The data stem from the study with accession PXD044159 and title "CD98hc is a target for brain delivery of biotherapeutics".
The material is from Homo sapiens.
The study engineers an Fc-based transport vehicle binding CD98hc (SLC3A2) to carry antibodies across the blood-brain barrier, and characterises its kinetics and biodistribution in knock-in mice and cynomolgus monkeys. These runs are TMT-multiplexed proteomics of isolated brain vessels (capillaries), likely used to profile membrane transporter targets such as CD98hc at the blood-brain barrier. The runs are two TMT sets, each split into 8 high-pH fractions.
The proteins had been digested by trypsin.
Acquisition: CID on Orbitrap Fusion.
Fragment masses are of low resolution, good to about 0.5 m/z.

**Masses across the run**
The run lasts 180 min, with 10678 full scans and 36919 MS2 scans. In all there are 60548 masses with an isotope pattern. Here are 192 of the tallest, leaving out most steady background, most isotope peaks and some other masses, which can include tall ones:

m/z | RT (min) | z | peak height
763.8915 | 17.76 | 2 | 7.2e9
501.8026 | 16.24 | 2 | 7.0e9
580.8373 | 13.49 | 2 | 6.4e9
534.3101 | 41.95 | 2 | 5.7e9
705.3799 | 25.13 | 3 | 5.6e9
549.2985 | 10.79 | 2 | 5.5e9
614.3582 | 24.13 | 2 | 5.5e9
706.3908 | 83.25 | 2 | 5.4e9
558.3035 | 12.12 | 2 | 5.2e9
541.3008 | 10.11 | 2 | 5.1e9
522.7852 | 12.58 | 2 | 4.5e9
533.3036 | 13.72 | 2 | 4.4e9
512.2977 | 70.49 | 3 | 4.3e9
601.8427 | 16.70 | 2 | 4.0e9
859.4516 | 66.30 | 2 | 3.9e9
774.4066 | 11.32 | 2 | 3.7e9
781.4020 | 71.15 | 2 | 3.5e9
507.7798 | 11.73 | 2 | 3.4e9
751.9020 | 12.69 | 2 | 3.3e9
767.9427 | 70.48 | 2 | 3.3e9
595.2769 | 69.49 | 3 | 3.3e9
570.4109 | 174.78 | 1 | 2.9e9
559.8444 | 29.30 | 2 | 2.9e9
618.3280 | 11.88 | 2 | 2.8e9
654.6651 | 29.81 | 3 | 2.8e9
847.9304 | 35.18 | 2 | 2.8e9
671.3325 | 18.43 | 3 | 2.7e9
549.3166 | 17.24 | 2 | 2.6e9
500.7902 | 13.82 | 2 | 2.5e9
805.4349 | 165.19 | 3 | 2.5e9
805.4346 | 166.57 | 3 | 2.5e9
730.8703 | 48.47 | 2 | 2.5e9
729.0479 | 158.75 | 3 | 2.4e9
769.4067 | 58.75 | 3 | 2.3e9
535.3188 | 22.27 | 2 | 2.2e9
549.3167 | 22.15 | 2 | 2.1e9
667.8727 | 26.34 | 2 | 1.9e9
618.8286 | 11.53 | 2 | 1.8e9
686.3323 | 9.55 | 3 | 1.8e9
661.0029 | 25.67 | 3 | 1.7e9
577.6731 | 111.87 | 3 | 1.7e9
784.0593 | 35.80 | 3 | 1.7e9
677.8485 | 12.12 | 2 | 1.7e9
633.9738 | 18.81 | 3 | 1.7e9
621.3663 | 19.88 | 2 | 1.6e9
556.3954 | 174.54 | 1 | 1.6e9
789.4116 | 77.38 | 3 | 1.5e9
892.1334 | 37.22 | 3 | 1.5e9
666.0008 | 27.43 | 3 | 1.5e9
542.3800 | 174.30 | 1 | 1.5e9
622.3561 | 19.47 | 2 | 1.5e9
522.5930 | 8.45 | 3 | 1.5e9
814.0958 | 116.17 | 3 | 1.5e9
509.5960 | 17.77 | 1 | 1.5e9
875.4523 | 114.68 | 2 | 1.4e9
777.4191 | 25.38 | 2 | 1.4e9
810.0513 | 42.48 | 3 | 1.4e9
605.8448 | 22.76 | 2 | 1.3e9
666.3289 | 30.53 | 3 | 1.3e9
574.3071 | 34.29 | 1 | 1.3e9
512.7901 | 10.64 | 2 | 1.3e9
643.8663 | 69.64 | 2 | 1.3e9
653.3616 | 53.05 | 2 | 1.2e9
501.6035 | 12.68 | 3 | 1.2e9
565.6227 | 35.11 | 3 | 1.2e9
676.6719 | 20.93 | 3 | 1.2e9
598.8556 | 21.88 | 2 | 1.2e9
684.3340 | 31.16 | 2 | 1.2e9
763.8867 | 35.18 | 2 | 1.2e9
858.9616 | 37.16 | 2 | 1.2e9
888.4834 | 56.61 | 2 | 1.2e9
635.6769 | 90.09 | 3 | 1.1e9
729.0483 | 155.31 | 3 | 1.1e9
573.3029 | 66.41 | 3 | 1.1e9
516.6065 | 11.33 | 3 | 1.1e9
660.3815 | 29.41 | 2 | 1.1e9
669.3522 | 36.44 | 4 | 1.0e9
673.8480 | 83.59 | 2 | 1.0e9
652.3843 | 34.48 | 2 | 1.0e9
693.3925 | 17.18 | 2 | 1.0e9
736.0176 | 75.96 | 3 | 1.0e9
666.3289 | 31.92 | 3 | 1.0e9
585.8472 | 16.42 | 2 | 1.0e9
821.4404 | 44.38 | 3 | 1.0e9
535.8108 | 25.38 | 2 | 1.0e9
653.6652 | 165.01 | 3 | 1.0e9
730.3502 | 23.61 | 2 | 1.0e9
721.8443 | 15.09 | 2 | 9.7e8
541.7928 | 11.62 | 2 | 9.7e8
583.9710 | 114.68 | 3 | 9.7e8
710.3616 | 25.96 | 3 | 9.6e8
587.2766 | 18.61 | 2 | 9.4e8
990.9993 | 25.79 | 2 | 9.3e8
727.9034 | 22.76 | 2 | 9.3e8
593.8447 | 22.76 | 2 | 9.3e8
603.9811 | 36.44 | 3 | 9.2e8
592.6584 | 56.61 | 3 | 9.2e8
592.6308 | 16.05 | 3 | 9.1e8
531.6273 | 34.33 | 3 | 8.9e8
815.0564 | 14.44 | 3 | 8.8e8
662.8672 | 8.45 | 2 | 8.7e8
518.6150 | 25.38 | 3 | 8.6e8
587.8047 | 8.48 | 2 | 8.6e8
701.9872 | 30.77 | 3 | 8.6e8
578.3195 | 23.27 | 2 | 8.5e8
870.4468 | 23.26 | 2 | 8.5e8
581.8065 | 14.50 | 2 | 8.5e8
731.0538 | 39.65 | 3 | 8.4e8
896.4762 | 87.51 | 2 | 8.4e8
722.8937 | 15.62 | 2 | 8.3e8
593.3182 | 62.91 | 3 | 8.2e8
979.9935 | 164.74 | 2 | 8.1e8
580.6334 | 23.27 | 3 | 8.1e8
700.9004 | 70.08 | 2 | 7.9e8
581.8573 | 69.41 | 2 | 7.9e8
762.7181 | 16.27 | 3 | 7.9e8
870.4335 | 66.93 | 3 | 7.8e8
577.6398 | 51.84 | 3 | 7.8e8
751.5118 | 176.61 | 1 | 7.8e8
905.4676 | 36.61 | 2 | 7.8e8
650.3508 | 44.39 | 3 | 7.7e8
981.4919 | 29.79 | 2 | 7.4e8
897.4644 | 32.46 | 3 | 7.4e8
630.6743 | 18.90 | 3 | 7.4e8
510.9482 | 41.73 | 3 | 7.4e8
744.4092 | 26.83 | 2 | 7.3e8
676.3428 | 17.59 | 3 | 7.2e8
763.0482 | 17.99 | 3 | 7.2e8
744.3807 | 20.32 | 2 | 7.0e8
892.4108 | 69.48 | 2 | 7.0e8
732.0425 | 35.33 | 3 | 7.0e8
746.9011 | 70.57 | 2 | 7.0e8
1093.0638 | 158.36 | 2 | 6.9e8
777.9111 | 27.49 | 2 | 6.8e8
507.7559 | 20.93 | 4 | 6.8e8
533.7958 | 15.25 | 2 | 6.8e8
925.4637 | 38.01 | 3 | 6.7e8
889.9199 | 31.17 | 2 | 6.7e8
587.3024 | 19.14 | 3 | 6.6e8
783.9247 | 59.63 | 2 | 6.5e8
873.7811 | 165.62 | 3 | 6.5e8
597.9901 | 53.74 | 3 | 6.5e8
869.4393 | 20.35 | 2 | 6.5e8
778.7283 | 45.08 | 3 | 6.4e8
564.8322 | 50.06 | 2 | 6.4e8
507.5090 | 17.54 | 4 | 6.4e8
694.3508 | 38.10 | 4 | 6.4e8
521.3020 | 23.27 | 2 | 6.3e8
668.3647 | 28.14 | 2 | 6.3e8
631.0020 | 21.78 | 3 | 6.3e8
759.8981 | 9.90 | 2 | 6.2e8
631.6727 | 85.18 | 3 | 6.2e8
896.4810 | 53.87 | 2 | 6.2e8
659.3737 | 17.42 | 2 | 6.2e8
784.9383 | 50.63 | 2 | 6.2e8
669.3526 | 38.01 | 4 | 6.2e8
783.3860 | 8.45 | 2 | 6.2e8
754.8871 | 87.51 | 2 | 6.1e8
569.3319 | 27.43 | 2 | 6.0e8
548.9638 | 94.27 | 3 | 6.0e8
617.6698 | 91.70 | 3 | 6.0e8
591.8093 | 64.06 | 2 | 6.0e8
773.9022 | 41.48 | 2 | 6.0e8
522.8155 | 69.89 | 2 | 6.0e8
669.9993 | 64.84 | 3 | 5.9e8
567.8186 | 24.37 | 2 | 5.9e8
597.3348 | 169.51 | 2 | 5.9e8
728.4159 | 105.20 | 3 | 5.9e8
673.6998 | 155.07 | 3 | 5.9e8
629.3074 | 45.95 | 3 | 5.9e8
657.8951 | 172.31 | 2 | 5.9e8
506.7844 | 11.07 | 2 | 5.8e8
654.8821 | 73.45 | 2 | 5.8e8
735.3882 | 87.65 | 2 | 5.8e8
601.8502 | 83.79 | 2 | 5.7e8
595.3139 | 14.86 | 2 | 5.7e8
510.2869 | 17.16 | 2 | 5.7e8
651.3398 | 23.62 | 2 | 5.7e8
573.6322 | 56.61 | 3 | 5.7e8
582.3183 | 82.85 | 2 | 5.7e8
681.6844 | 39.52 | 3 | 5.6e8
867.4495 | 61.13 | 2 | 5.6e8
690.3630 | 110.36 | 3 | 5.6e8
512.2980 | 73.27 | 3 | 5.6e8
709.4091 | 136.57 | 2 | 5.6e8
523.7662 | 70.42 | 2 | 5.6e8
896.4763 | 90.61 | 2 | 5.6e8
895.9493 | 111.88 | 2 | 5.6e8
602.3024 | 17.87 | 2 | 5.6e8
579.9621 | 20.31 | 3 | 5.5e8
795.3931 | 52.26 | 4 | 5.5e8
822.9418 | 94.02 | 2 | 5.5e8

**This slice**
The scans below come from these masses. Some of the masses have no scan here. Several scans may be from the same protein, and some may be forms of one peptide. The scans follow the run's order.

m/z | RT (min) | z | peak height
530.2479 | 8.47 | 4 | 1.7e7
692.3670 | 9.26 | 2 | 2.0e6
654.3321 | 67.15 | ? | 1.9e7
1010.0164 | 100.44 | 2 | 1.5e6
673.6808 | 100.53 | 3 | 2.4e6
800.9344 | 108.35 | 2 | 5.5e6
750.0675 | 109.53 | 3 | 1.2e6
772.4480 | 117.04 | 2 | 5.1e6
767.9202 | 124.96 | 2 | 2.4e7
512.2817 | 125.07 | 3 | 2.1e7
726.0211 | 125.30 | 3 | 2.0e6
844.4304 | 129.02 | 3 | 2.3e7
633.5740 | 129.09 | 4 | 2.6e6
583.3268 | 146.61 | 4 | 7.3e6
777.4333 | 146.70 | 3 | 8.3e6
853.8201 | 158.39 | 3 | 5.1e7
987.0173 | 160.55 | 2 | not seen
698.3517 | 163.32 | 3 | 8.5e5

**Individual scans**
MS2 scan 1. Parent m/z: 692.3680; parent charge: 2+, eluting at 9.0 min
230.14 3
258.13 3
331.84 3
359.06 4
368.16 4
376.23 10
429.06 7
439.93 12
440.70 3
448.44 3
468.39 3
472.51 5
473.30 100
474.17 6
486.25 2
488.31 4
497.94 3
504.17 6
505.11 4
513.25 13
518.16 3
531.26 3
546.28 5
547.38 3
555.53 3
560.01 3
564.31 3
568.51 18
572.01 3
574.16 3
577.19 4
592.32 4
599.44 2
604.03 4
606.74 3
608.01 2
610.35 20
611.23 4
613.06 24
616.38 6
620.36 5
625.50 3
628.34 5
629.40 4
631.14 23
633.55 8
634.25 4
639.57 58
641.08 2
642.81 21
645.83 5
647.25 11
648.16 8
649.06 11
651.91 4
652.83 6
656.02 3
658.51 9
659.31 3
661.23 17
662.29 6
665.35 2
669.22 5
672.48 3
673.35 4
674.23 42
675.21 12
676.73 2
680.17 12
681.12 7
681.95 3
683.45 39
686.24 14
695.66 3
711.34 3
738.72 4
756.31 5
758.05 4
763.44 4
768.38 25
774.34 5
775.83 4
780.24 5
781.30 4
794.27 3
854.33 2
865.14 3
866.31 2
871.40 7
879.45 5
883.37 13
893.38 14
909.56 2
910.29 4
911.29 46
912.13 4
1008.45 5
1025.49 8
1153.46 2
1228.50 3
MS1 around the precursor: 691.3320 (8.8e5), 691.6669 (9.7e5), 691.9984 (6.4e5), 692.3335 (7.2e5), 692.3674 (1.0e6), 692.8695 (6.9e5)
Ions assigned:
* 376.23 = y1
* 473.30 = y2
* 610.35 = y3
* 711.34 = y4
* 768.38 = y5
* 1025.49 = y7
* 513.25 = y7++
* 642.81 = y9++
* 359.06 = b3
* 488.31 = b4
* 673.35 = b6
* 774.34 = b7
* 911.29 = b8
* 592.32 = y3-H2O
* 879.45 = y6-NH3
* 439.93 = y6-H2O++
* 756.31 = b7-H2O
* 893.38 = b8-H2O
* 883.37 = a8
* 683.45 = precursor-H2O++
* 474.17 = y2 M+1
* 611.23 = y3 M+1
* 912.13 = b8 M+1
What it could be:
#1 VMQEQGTHPK[TMT6plex] (confidence 99%)

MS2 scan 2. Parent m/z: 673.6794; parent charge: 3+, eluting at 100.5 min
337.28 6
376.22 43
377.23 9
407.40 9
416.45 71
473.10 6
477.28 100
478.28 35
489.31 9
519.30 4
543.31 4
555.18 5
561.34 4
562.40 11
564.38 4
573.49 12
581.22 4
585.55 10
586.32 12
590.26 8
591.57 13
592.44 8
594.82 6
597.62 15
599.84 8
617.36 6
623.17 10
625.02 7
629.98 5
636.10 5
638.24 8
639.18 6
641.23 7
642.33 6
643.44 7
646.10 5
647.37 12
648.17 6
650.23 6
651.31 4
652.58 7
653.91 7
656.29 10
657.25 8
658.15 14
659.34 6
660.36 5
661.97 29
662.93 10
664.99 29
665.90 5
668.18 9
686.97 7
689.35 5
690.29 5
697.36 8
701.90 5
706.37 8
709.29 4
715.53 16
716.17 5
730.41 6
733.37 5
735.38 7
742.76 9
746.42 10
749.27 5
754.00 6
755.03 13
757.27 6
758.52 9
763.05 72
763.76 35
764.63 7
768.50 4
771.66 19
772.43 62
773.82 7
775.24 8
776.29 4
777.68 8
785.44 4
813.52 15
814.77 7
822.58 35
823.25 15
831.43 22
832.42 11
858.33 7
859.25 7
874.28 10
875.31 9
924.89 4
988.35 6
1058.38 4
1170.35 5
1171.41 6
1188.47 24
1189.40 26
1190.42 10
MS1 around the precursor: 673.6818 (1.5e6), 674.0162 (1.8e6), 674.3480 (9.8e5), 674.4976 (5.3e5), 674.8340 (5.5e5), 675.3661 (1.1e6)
Ions assigned:
* 376.22 = y1
* 477.28 = y2
* 831.43 = y6
* 416.45 = y6++
* 573.49 = y9++
* 623.17 = y10++
* 686.97 = y11++
* 775.24 = b6
* 874.28 = b7
* 988.35 = b8
* 1188.47 = b10
* 715.53 = b13++
* 822.58 = b15++
* 757.27 = b6-H2O
* 706.37 = b13-H2O++
* 763.05 = b14-H2O++
* 813.52 = b15-H2O++ or y6-H2O
* 377.23 = y1 M+1
* 478.28 = y2 M+1
* 776.29 = b6 M+1
* 832.42 = y6 M+1
What it could be:
#1 DIC[Carbamidomethyl]EEQVNSLPGSITK[TMT6plex] (confidence 99%)

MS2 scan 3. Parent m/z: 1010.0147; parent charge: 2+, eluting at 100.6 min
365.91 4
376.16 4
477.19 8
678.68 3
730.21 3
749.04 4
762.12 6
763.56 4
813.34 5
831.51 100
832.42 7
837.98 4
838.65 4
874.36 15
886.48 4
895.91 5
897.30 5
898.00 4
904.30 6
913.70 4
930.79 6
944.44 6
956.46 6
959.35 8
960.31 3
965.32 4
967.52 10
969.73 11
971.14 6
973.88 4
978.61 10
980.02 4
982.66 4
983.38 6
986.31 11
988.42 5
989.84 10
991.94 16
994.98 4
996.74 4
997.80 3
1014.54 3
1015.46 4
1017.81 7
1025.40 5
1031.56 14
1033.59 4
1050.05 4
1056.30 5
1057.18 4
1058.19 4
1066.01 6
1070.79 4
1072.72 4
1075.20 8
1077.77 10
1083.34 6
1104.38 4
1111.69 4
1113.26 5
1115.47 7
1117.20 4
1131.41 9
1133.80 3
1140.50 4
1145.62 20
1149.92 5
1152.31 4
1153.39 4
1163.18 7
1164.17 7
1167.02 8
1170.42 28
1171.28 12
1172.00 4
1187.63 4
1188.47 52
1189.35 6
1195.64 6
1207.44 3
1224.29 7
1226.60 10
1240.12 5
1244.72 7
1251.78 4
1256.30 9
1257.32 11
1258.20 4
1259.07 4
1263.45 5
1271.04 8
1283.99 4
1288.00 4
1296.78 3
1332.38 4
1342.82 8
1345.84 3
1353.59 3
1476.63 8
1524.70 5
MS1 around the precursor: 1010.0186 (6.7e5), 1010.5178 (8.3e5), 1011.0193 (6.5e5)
Same neutral mass as scan 2, in a different charge state and at about the same time. Shared peaks include scan 2's b7, b8, b10, y1, y2 and y6.
Ions assigned:
* 376.16 = y1
* 477.19 = y2
* 831.51 = y6
* 1031.56 = y8
* 1145.62 = y9
* 1244.72 = y10
* 874.36 = b7
* 988.42 = b8
* 1188.47 = b10
* 1014.54 = y8-NH3
* 1226.60 = y10-H2O
* 1170.42 = b10-H2O
* 1524.70 = b14-H2O
* 832.42 = y6 M+1
* 1171.28 = b10-H2O M+1
* 1189.35 = b10 M+1
What it could be:
#1 DIC[Carbamidomethyl]EEQVNSLPGSITK[TMT6plex] (confidence 99%)

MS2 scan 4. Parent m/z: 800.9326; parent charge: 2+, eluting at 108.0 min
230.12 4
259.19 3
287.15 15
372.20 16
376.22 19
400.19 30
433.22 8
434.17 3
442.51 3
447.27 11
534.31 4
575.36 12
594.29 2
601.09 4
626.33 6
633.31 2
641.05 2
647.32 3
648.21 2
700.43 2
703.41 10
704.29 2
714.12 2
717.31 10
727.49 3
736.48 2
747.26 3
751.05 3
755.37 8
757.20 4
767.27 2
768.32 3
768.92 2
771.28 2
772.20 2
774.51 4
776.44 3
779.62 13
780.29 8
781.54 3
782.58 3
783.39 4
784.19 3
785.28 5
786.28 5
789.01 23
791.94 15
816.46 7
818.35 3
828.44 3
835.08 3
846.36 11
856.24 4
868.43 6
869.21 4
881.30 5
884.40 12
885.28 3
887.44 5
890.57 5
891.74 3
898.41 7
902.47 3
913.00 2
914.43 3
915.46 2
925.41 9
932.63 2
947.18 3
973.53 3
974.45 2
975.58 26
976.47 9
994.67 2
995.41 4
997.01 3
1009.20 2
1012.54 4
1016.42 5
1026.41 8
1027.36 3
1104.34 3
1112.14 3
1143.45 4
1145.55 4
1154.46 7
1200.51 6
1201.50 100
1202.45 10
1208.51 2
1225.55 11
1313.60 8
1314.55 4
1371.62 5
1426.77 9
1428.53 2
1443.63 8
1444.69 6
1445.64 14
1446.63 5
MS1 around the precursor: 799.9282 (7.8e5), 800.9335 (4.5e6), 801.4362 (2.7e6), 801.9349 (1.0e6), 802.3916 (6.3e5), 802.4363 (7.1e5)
Ions assigned:
* 717.31 = y6
* 846.36 = y7
* 975.58 = y8
* 1201.50 = y10
* 287.15 = b1
* 400.19 = b2
* 626.33 = b4
* 755.37 = b5
* 884.40 = b6
* 1012.54 = b7
* 1143.45 = b8
* 1200.51 = b9
* 1313.60 = b10
* 1426.77 = b11
* 828.44 = y7-H2O
* 995.41 = b7-NH3
* 259.19 = a1
* 372.20 = a2
* 791.94 = precursor-H2O++
* 885.28 = b6 M+1
* 976.47 = y8 M+1
* 1202.45 = y10 M+1
What it could be:
#1 [TMT6plex]-GIPEEEQMGLLR (confidence 99%)

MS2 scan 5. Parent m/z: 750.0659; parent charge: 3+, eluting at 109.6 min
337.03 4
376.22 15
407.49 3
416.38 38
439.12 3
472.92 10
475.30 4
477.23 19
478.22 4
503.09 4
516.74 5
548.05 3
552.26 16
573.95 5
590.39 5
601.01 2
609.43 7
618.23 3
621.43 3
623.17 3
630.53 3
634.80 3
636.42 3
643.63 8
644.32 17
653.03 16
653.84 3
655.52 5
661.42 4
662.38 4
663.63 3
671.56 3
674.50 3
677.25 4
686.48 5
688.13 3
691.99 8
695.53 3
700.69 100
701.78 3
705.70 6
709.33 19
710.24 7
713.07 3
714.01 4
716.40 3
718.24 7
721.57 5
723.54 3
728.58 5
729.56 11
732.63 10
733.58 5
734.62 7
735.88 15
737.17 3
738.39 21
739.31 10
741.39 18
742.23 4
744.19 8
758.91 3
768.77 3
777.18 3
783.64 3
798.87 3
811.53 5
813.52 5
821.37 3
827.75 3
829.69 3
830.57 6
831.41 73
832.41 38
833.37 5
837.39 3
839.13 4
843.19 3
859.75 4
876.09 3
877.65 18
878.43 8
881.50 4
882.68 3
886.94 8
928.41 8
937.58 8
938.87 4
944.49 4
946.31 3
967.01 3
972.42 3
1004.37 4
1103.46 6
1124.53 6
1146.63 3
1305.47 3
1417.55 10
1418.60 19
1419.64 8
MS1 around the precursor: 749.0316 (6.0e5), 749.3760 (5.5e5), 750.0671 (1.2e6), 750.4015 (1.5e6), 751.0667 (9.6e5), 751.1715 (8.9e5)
Compared with scan 2, the neutral mass is about 229.16 Da heavier. Recurring here: that scan's y1, y2, y6 and y6++. Shifted by that mass: that scan's b6 to 1004.37, b7 to 1103.46, b10 to 1417.55.
Ions assigned:
* 376.22 = y1
* 477.23 = y2
* 590.39 = y3
* 677.25 = y4
* 831.41 = y6
* 416.38 = y6++
* 944.49 = y7
* 472.92 = y7++
* 618.23 = b3
* 1004.37 = b6
* 1103.46 = b7
* 552.26 = b7++
* 653.03 = b9++
* 1417.55 = b10
* 709.33 = b10++
* 716.40 = y5-H2O
* 643.63 = b9-H2O++
* 700.69 = b10-H2O++
* 877.65 = b14-H2O++
* 478.22 = y2 M+1
* 832.41 = y6 M+1
What it could be:
#1 [TMT6plex]-DIC[Carbamidomethyl]EEQVNSLPGSITK[TMT6plex] (confidence 99%)

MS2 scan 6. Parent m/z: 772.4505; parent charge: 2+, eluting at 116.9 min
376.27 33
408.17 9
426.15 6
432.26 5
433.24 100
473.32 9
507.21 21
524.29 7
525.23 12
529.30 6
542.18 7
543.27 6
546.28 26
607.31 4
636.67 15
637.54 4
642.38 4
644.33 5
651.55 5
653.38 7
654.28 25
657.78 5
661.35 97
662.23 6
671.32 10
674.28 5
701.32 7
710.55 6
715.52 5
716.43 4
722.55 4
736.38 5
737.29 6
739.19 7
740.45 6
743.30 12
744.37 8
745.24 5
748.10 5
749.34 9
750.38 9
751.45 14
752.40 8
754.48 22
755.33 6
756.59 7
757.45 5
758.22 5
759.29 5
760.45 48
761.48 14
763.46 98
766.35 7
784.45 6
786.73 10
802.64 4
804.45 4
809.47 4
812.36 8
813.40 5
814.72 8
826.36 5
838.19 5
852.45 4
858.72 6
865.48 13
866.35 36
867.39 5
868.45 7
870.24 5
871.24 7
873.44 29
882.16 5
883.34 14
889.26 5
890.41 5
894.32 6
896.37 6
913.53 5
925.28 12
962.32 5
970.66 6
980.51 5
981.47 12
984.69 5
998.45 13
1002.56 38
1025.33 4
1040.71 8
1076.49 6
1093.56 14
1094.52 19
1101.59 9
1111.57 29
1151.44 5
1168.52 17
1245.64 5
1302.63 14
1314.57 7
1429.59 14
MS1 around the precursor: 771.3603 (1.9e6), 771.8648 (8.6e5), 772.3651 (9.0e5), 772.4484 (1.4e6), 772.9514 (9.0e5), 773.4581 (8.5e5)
Ions assigned:
* 376.27 = y1
* 433.24 = y2
* 546.28 = y3
* 661.35 = y4
* 760.45 = y5
* 873.44 = y6
* 1002.56 = y7
* 1101.59 = y8
* 1245.64 = y10
* 1302.63 = y11
* 542.18 = b6
* 671.32 = b7
* 784.45 = b8
* 883.34 = b9
* 998.45 = b10
* 1111.57 = b11
* 1168.52 = b12
* 529.30 = y3-NH3
* 644.33 = y4-NH3
* 743.30 = y5-NH3
* 426.15 = b5-NH3
* 524.29 = b6-H2O
* 525.23 = b6-NH3
* 654.28 = b7-NH3
* 766.35 = b8-H2O
* 865.48 = b9-H2O
* 866.35 = b9-NH3
* 980.51 = b10-H2O
* 981.47 = b10-NH3
* 1093.56 = b11-H2O
* 1094.52 = b11-NH3
* 1151.44 = b12-NH3
* 763.46 = precursor-H2O++
* 662.23 = y4 M+1
* 761.48 = y5 M+1
* 867.39 = b9-NH3 M+1
What it could be:
#1 QLGGSVELVDIGK[TMT6plex] (confidence 99%)

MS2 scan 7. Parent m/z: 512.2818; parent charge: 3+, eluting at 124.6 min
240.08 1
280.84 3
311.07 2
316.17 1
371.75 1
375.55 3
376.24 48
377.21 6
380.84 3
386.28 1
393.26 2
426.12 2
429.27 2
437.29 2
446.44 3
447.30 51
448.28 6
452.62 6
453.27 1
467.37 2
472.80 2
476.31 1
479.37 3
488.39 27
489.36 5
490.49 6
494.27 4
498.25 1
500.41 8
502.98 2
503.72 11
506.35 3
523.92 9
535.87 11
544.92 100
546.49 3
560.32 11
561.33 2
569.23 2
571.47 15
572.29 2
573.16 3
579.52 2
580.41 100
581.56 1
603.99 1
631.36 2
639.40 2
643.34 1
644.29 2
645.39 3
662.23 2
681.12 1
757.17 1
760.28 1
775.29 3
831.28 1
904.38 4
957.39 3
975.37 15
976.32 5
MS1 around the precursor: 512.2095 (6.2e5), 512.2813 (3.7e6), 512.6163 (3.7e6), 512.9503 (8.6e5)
Ions assigned:
* 376.24 = y1
* 447.30 = y2
* 560.32 = y3
* 280.84 = y3++
* 631.36 = y4
* 380.84 = y5++
* 472.80 = y7++
* 546.49 = y8++
* 639.40 = y10++
* 662.23 = b6
* 775.29 = b7
* 904.38 = b8
* 452.62 = b8++
* 975.37 = b9
* 488.39 = b9++
* 544.92 = b10++
* 580.41 = b11++
* 426.12 = b4-H2O
* 573.16 = b5-H2O
* 644.29 = b6-H2O
* 957.39 = b9-H2O
* 479.37 = b9-H2O++
* 535.87 = b10-H2O++
* 571.47 = b11-H2O++
* 377.21 = y1 M+1
* 448.28 = y2 M+1
* 561.33 = y3 M+1
* 976.32 = b9 M+1
What it could be:
#1 EQADFAIEALAK[TMT6plex] (confidence 80%)
#2 EQADFALEALAK[TMT6plex] (confidence 15%)
The sequence fits with Ile and with Leu.

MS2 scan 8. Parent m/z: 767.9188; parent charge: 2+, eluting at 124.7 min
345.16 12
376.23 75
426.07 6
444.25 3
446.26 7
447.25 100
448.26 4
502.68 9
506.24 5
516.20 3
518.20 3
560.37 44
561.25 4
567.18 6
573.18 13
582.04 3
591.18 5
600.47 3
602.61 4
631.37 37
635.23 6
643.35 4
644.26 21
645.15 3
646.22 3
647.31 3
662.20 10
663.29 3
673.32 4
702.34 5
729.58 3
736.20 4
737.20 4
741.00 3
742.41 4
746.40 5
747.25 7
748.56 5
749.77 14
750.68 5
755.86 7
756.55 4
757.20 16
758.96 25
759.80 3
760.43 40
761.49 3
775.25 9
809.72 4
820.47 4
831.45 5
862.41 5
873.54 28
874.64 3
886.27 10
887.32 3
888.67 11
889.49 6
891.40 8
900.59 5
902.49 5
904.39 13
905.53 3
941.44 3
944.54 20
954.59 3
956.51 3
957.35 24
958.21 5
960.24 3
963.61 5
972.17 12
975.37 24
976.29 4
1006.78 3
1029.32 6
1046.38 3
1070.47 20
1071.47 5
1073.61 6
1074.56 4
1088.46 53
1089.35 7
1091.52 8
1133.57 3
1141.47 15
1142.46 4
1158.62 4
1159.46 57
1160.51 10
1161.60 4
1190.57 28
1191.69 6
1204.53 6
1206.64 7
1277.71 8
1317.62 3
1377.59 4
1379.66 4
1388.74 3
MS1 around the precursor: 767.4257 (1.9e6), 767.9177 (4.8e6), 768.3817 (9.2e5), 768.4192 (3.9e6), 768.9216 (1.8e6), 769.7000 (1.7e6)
Ions assigned:
* 376.23 = y1
* 447.25 = y2
* 560.37 = y3
* 631.37 = y4
* 760.43 = y5
* 873.54 = y6
* 944.54 = y7
* 1091.52 = y8
* 1206.64 = y9
* 1277.71 = y10
* 444.25 = b4
* 591.18 = b5
* 662.20 = b6
* 775.25 = b7
* 904.39 = b8
* 975.37 = b9
* 1088.46 = b10
* 1159.46 = b11
* 742.41 = y5-H2O
* 1073.61 = y8-H2O
* 1388.74 = y11-NH3
* 426.07 = b4-H2O
* 573.18 = b5-H2O
* 644.26 = b6-H2O
* 886.27 = b8-H2O
* 957.35 = b9-H2O
* 1070.47 = b10-H2O
* 1141.47 = b11-H2O
* 758.96 = precursor-H2O++
* 448.26 = y2 M+1
* 561.25 = y3 M+1
* 663.29 = b6 M+1
* 761.49 = y5 M+1
* 874.64 = y6 M+1
* 905.53 = b8 M+1
* 958.21 = b9-H2O M+1
* 976.29 = b9 M+1
* 1089.35 = b10 M+1
* 1160.51 = b11 M+1
What it could be:
#1 EQADFAIEALAK[TMT6plex] (confidence 80%)
#2 EQADFALEALAK[TMT6plex] (confidence 15%)
The sequence fits with Ile and with Leu.

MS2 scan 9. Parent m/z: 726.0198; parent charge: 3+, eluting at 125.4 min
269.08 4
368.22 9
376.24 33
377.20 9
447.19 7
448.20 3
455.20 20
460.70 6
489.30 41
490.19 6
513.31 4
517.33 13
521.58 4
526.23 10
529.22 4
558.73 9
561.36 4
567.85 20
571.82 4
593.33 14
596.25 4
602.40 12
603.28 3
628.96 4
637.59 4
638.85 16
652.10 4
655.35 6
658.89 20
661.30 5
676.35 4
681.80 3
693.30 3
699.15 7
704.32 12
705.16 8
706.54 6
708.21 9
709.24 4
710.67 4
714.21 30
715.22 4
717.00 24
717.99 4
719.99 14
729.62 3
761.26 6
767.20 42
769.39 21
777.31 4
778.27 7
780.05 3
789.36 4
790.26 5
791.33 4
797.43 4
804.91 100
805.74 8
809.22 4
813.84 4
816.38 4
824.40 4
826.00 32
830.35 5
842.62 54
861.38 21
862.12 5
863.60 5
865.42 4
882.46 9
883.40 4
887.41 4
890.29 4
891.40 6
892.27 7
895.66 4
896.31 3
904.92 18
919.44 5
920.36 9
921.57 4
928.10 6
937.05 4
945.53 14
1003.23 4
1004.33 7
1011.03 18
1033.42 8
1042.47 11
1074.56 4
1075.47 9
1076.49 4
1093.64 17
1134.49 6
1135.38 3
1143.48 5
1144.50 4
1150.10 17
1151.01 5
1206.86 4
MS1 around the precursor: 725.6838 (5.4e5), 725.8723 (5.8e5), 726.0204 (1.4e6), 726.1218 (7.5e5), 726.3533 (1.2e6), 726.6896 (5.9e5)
Ions assigned:
* 269.08 = y2
* 368.22 = y3
* 455.20 = y4
* 526.23 = y5
* 655.35 = y6
* 769.39 = y7
* 882.46 = y8
* 1042.47 = y9
* 1143.48 = y10
* 628.96 = y11++
* 920.36 = b6
* 1033.42 = b7
* 517.33 = b7++
* 1134.49 = b8
* 567.85 = b8++
* 704.32 = b10++
* 826.00 = b12++
* 861.38 = b13++
* 904.92 = b14++
* 1011.03 = b16++
* 558.73 = b8-H2O++
* 638.85 = b9-H2O++
* 945.53 = b15-H2O++
* 883.40 = y8 M+1
* 1135.38 = b8 M+1
* 1144.50 = y10 M+1
What it could be:
#1 [TMT6plex]-VEDM[Oxidation]AELTC[Carbamidomethyl]LNEASVLH (confidence 90%)

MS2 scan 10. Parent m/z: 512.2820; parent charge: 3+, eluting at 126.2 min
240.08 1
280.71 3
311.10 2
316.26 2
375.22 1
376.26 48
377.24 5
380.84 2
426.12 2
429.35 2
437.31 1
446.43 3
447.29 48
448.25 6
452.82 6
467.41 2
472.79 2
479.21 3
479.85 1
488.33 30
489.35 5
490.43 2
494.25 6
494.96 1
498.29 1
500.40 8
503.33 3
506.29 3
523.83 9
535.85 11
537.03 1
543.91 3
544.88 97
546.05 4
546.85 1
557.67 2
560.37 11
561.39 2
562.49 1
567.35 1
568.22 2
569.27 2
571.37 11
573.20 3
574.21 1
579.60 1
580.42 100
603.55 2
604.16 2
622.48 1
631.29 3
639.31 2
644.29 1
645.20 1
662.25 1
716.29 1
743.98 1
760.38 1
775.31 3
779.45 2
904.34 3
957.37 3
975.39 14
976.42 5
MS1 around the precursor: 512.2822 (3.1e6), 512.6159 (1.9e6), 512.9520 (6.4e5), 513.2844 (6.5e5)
Ions assigned:
* 376.26 = y1
* 447.29 = y2
* 560.37 = y3
* 280.71 = y3++
* 631.29 = y4
* 380.84 = y5++
* 472.79 = y7++
* 775.31 = b7
* 904.34 = b8
* 452.82 = b8++
* 975.39 = b9
* 488.33 = b9++
* 544.88 = b10++
* 580.42 = b11++
* 426.12 = b4-H2O
* 573.20 = b5-H2O
* 957.37 = b9-H2O
* 479.21 = b9-H2O++
* 535.85 = b10-H2O++
* 571.37 = b11-H2O++
* 377.24 = y1 M+1
* 448.25 = y2 M+1
* 561.39 = y3 M+1
* 574.21 = b5-H2O M+1
* 976.42 = b9 M+1
What it could be:
#1 EQADFAIEALAK[TMT6plex] (confidence 80%)
#2 EQADFALEALAK[TMT6plex] (confidence 15%)
The sequence fits with Ile and with Leu.

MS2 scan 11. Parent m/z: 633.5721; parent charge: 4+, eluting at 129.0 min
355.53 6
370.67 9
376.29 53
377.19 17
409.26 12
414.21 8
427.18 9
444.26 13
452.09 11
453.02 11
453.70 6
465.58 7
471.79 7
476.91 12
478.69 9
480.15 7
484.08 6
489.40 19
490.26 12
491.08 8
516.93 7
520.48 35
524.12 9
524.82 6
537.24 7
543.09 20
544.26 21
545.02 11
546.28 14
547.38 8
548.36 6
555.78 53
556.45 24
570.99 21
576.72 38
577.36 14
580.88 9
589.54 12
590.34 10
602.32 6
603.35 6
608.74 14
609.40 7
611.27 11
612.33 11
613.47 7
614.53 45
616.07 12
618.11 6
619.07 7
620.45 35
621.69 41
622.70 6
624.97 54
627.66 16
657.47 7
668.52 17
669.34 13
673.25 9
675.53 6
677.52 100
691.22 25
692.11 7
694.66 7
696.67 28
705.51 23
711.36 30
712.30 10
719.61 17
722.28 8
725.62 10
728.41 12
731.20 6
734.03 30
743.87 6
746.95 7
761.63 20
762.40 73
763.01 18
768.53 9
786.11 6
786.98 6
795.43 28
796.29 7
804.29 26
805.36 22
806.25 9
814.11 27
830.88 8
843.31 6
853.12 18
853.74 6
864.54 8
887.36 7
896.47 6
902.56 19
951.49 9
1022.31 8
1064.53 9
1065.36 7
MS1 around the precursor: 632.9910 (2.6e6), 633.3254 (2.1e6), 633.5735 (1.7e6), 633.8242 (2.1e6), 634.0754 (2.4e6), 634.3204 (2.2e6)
Ions assigned:
* 376.29 = y1
* 489.40 = y2
* 520.48 = y7++
* 555.78 = y8++
* 620.45 = y9++
* 677.52 = y10++
* 734.03 = y11++
* 814.11 = y12++
* 864.54 = y13++
* 576.72 = y13+++
* 614.53 = y14+++
* 691.22 = b6
* 804.29 = b7
* 711.36 = b12++
* 746.95 = b13++
* 896.47 = b16++
* 544.26 = b5-H2O
* 673.25 = b6-H2O
* 377.19 = y1 M+1
* 692.11 = b6 M+1
What it could be:
#1 VEDM[Oxidation]AELTC[Carbamidomethyl]LNEASVLHNLK[TMT6plex] (confidence 99%)

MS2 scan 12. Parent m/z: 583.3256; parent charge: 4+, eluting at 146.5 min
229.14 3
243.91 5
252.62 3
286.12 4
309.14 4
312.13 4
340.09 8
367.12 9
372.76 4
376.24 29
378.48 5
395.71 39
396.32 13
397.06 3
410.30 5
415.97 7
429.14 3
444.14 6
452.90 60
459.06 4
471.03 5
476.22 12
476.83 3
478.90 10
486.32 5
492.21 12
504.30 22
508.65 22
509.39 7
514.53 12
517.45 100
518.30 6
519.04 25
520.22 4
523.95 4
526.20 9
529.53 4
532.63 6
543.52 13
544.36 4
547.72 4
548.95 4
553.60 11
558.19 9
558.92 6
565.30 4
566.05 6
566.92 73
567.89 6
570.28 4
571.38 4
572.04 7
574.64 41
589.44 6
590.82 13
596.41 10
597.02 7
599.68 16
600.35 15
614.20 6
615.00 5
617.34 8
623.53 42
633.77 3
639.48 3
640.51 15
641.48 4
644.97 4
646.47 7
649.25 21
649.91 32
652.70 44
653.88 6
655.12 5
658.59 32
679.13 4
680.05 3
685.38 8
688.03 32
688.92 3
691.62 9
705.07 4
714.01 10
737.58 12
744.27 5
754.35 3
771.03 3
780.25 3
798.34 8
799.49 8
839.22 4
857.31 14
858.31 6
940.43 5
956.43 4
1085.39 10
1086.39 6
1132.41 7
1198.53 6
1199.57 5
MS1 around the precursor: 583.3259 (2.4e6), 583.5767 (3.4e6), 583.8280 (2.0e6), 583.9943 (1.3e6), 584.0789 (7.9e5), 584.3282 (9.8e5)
Ions assigned:
* 376.24 = y1
* 395.71 = y3++
* 452.90 = y4++
* 517.45 = y5++
* 566.92 = y6++
* 623.53 = y7++
* 688.03 = y8++
* 737.58 = y9++
* 492.21 = y9+++
* 553.60 = y11+++
* 596.41 = y12+++
* 658.59 = y14+++
* 691.62 = y15+++
* 744.27 = b7
* 857.31 = b8
* 956.43 = b9
* 478.90 = b9++
* 1085.39 = b10
* 543.52 = b10++
* 1198.53 = b11
* 599.68 = b11++
* 649.25 = b12++
* 714.01 = b13++
* 526.20 = b5-H2O
* 640.51 = b12-H2O++
* 858.31 = b8 M+1
* 1086.39 = b10 M+1
* 1199.57 = b11 M+1
What it could be:
#1 EEVGEEAIVELVENGK[TMT6plex]K[TMT6plex] (confidence 99%)

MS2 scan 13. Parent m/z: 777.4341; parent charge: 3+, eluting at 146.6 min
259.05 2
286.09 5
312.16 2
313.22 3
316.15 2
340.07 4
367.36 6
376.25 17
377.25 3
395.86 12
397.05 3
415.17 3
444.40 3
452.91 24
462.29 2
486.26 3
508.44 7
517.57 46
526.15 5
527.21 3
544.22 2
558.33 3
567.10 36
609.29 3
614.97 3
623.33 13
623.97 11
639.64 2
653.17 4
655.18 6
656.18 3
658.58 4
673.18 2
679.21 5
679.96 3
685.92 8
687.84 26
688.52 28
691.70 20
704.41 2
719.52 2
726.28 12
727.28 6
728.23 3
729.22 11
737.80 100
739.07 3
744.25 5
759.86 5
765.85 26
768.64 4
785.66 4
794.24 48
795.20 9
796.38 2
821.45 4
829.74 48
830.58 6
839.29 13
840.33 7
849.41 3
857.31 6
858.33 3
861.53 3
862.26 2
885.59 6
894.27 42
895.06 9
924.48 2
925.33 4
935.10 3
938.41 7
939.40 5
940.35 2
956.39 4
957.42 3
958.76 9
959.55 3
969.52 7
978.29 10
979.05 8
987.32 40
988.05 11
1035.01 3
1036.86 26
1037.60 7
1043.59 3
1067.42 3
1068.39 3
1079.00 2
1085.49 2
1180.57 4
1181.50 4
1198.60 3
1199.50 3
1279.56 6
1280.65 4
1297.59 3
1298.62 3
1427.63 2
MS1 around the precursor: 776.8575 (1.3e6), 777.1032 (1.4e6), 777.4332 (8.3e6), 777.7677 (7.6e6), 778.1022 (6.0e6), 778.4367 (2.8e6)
Same neutral mass as scan 12, in a different charge state and at about the same time. Shared peaks include scan 12's y3++, y4++, y5++, y6++, y7++, y8++, y9++ and y15+++.
Ions assigned:
* 376.25 = y1
* 395.86 = y3++
* 452.91 = y4++
* 517.57 = y5++
* 567.10 = y6++
* 623.33 = y7++
* 687.84 = y8++
* 737.80 = y9++
* 794.24 = y10++
* 829.74 = y11++
* 894.27 = y12++
* 958.76 = y13++
* 987.32 = y14++
* 1036.86 = y15++
* 691.70 = y15+++
* 259.05 = b2
* 415.17 = b4
* 544.22 = b5
* 673.18 = b6
* 744.25 = b7
* 857.31 = b8
* 956.39 = b9
* 1085.49 = b10
* 1198.60 = b11
* 1297.59 = b12
* 726.28 = b7-H2O
* 839.29 = b8-H2O
* 978.29 = b16++ or y14-H2O++
* 377.25 = y1 M+1
* 727.28 = b7-H2O M+1
* 840.33 = b8-H2O M+1
* 858.33 = b8 M+1
* 957.42 = b9 M+1
* 1298.62 = b12 M+1
What it could be:
#1 EEVGEEAIVELVENGK[TMT6plex]K[TMT6plex] (confidence 99%)

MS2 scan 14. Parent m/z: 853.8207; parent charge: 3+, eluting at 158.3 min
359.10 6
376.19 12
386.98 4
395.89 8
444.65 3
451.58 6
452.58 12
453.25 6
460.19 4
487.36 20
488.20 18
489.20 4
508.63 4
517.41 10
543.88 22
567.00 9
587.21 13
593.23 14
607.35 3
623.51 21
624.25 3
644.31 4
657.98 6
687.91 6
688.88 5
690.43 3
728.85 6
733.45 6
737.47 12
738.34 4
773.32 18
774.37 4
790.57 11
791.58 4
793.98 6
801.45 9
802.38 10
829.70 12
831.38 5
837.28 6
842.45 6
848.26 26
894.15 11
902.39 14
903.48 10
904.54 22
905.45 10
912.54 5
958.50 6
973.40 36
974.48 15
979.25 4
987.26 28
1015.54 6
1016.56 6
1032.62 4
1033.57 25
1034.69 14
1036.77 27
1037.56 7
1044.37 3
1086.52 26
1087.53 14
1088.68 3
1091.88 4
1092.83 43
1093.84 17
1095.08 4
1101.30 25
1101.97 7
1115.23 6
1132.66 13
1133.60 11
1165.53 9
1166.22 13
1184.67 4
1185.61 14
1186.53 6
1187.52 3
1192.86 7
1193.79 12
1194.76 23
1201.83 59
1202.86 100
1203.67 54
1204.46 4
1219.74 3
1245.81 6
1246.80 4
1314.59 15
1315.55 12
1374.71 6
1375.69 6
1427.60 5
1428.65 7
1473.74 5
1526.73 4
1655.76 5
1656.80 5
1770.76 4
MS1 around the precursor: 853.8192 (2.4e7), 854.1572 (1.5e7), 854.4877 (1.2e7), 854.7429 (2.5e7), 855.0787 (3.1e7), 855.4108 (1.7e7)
Against scan 13, this peptide measures about 229.16 Da heavier. Shared peaks include scan 13's y8++, y9++, y10++, y11++, y12++, y13++, y14++ and y15++. Shifted by that mass: that scan's b4 to 644.31, b5 to 773.32, b6 to 902.39, b7 to 973.40, b8 to 1086.52.
Ions assigned:
* 376.19 = y1
* 733.45 = y2
* 790.57 = y3
* 904.54 = y4
* 1033.57 = y5
* 517.41 = y5++
* 1132.66 = y6
* 567.00 = y6++
* 1245.81 = y7
* 623.51 = y7++
* 1374.71 = y8
* 687.91 = y8++
* 1473.74 = y9
* 737.47 = y9++
* 793.98 = y10++
* 829.70 = y11++
* 894.15 = y12++
* 958.50 = y13++
* 987.26 = y14++
* 1036.77 = y15++
* 1101.30 = y16++
* 587.21 = b3
* 644.31 = b4
* 773.32 = b5
* 902.39 = b6
* 973.40 = b7
* 487.36 = b7++
* 1086.52 = b8
* 543.88 = b8++
* 1185.61 = b9
* 593.23 = b9++
* 1314.59 = b10
* 1427.60 = b11
* 1526.73 = b12
* 1655.76 = b13
* 1092.83 = b16++
* 1015.54 = y5-H2O
* 1016.56 = y5-NH3
* 460.19 = a2
* 774.37 = b5 M+1
* 791.58 = y3 M+1
* 903.48 = b6 M+1
* 905.45 = y4 M+1
* 974.48 = b7 M+1
* 1034.69 = y5 M+1
* 1087.53 = b8 M+1
* 1133.60 = y6 M+1
* 1186.53 = b9 M+1
* 1246.80 = y7 M+1
* 1315.55 = b10 M+1
* 1375.69 = y8 M+1
* 1656.80 = b13 M+1
What it could be:
#1 [TMT6plex]-EEVGEEAIVELVENGK[TMT6plex]K[TMT6plex] (confidence 99%)

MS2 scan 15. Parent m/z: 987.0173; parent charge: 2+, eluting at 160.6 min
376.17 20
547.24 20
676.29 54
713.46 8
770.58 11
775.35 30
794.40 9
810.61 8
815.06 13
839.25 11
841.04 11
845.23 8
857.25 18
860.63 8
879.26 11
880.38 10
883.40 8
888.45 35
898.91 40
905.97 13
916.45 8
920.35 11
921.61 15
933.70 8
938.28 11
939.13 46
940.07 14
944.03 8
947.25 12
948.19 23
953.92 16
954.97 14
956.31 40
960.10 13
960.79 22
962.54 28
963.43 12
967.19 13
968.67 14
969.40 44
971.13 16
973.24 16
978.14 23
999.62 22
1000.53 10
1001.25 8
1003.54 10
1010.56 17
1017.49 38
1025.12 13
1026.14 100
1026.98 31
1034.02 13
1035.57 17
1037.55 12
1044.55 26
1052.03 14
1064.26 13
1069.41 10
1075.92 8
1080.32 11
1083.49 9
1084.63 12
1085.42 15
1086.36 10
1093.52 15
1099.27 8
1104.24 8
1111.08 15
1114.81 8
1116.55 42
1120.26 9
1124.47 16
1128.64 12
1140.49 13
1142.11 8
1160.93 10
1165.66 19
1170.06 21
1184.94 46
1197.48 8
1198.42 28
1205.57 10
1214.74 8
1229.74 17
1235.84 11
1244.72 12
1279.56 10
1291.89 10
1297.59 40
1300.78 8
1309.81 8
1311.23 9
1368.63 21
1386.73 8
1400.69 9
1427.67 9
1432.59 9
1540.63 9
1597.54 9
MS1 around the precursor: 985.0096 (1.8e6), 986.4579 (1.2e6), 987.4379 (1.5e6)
Compared with scan 12, this peptide measures about 357.25 Da lighter. Recurring here: that scan's b8, b9, b10, b11 and y1.
Ions assigned:
* 376.17 = y1
* 547.24 = y3
* 676.29 = y4
* 775.35 = y5
* 888.45 = y6
* 1017.49 = y7
* 1116.55 = y8
* 1229.74 = y9
* 1300.78 = y10
* 857.25 = b8
* 956.31 = b9
* 1085.42 = b10
* 1198.42 = b11
* 1297.59 = b12
* 1540.63 = b14
* 839.25 = b8-H2O
* 938.28 = b9-H2O
* 1279.56 = b12-H2O
* 978.14 = precursor-H2O++
* 1086.36 = b10 M+1
What it could be:
#1 EEVGEEAIVELVENGK[TMT6plex] (confidence 99%)

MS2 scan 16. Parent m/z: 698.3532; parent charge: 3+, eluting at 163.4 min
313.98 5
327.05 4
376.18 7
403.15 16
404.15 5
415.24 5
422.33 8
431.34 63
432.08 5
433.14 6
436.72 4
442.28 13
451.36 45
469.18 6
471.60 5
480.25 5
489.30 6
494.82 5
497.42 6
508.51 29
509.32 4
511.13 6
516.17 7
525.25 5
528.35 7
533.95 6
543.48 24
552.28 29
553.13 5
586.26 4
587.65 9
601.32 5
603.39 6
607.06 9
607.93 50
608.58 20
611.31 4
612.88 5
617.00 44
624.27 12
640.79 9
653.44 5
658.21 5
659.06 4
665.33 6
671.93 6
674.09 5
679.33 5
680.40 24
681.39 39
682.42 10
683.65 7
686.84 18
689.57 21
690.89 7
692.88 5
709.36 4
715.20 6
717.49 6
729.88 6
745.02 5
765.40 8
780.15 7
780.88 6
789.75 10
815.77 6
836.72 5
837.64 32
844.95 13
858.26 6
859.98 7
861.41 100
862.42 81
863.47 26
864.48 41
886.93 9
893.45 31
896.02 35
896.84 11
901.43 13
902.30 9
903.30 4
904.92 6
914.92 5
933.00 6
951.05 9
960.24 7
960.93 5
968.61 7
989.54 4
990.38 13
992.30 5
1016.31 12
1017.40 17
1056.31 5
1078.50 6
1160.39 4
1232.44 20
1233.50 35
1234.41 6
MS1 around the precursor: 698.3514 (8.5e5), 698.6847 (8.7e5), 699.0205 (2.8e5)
Ions assigned:
* 403.15 = y3
* 516.17 = y4
* 861.41 = y7
* 431.34 = y7++
* 990.38 = y8
* 689.57 = y11++
* 658.21 = b4
* 901.43 = b6
* 451.36 = b6++
* 1016.31 = b7
* 552.28 = b8++
* 1232.44 = b9
* 617.00 = b9++
* 789.75 = b12++
* 525.25 = b3-H2O
* 607.93 = b9-H2O++
* 951.05 = b15-H2O++
* 404.15 = y3 M+1
* 902.30 = b6 M+1
What it could be:
#1 [TMT6plex]-ALEDGWDSEPFTLVER (confidence 99%)

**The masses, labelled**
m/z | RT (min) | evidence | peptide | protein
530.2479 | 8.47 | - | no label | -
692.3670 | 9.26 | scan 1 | VMQEQGTHPK[TMT6plex] | MYH9
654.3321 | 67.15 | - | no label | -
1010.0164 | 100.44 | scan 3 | DIC[Carbamidomethyl]EEQVNSLPGSITK[TMT6plex] | C3
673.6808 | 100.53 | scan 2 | DIC[Carbamidomethyl]EEQVNSLPGSITK[TMT6plex] | C3
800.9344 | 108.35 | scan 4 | [TMT6plex]-GIPEEEQMGLLR | MYH9
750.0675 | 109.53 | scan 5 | [TMT6plex]-DIC[Carbamidomethyl]EEQVNSLPGSITK[TMT6plex] | C3
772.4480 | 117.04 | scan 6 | QLGGSVELVDIGK[TMT6plex] | CNDP2
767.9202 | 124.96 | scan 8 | EQADFAIEALAK[TMT6plex] (I or L uncertain) | MYH9 (or a close relative)
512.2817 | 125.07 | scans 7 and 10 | EQADFAIEALAK[TMT6plex] (I or L uncertain) | MYH9 (or a close relative)
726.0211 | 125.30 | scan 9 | [TMT6plex]-VEDM[Oxidation]AELTC[Carbamidomethyl]LNEASVLH | MYH9 (or a close relative)
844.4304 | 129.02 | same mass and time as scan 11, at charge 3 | VEDM[Oxidation]AELTC[Carbamidomethyl]LNEASVLHNLK[TMT6plex] | MYH9 (or a close relative)
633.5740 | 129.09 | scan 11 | VEDM[Oxidation]AELTC[Carbamidomethyl]LNEASVLHNLK[TMT6plex] | MYH9 (or a close relative)
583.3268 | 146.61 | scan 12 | EEVGEEAIVELVENGK[TMT6plex]K[TMT6plex] | MYH9
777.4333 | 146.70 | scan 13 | EEVGEEAIVELVENGK[TMT6plex]K[TMT6plex] | MYH9
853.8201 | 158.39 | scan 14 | [TMT6plex]-EEVGEEAIVELVENGK[TMT6plex]K[TMT6plex] | MYH9
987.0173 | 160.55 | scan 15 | EEVGEEAIVELVENGK[TMT6plex] | MYH9
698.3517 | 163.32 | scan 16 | [TMT6plex]-ALEDGWDSEPFTLVER | CNDP2

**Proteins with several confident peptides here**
- Scans 1, 4, 7, 8, 9, 10, 11, 12, 13, 14 and 15: 7 peptides of Myosin-9 (MYH9, P35579). These scans cover residues 48-64, 83-102, 330-341, 408-419 and 546-555 of its 1960 residues. 3 of the peptides could also come from a close relative.
- Scans 6 and 16: 2 peptides of Cytosolic non-specific dipeptidase (CNDP2, Q96KP4). These scans cover residues 54-66 and 106-121 of its 475 residues.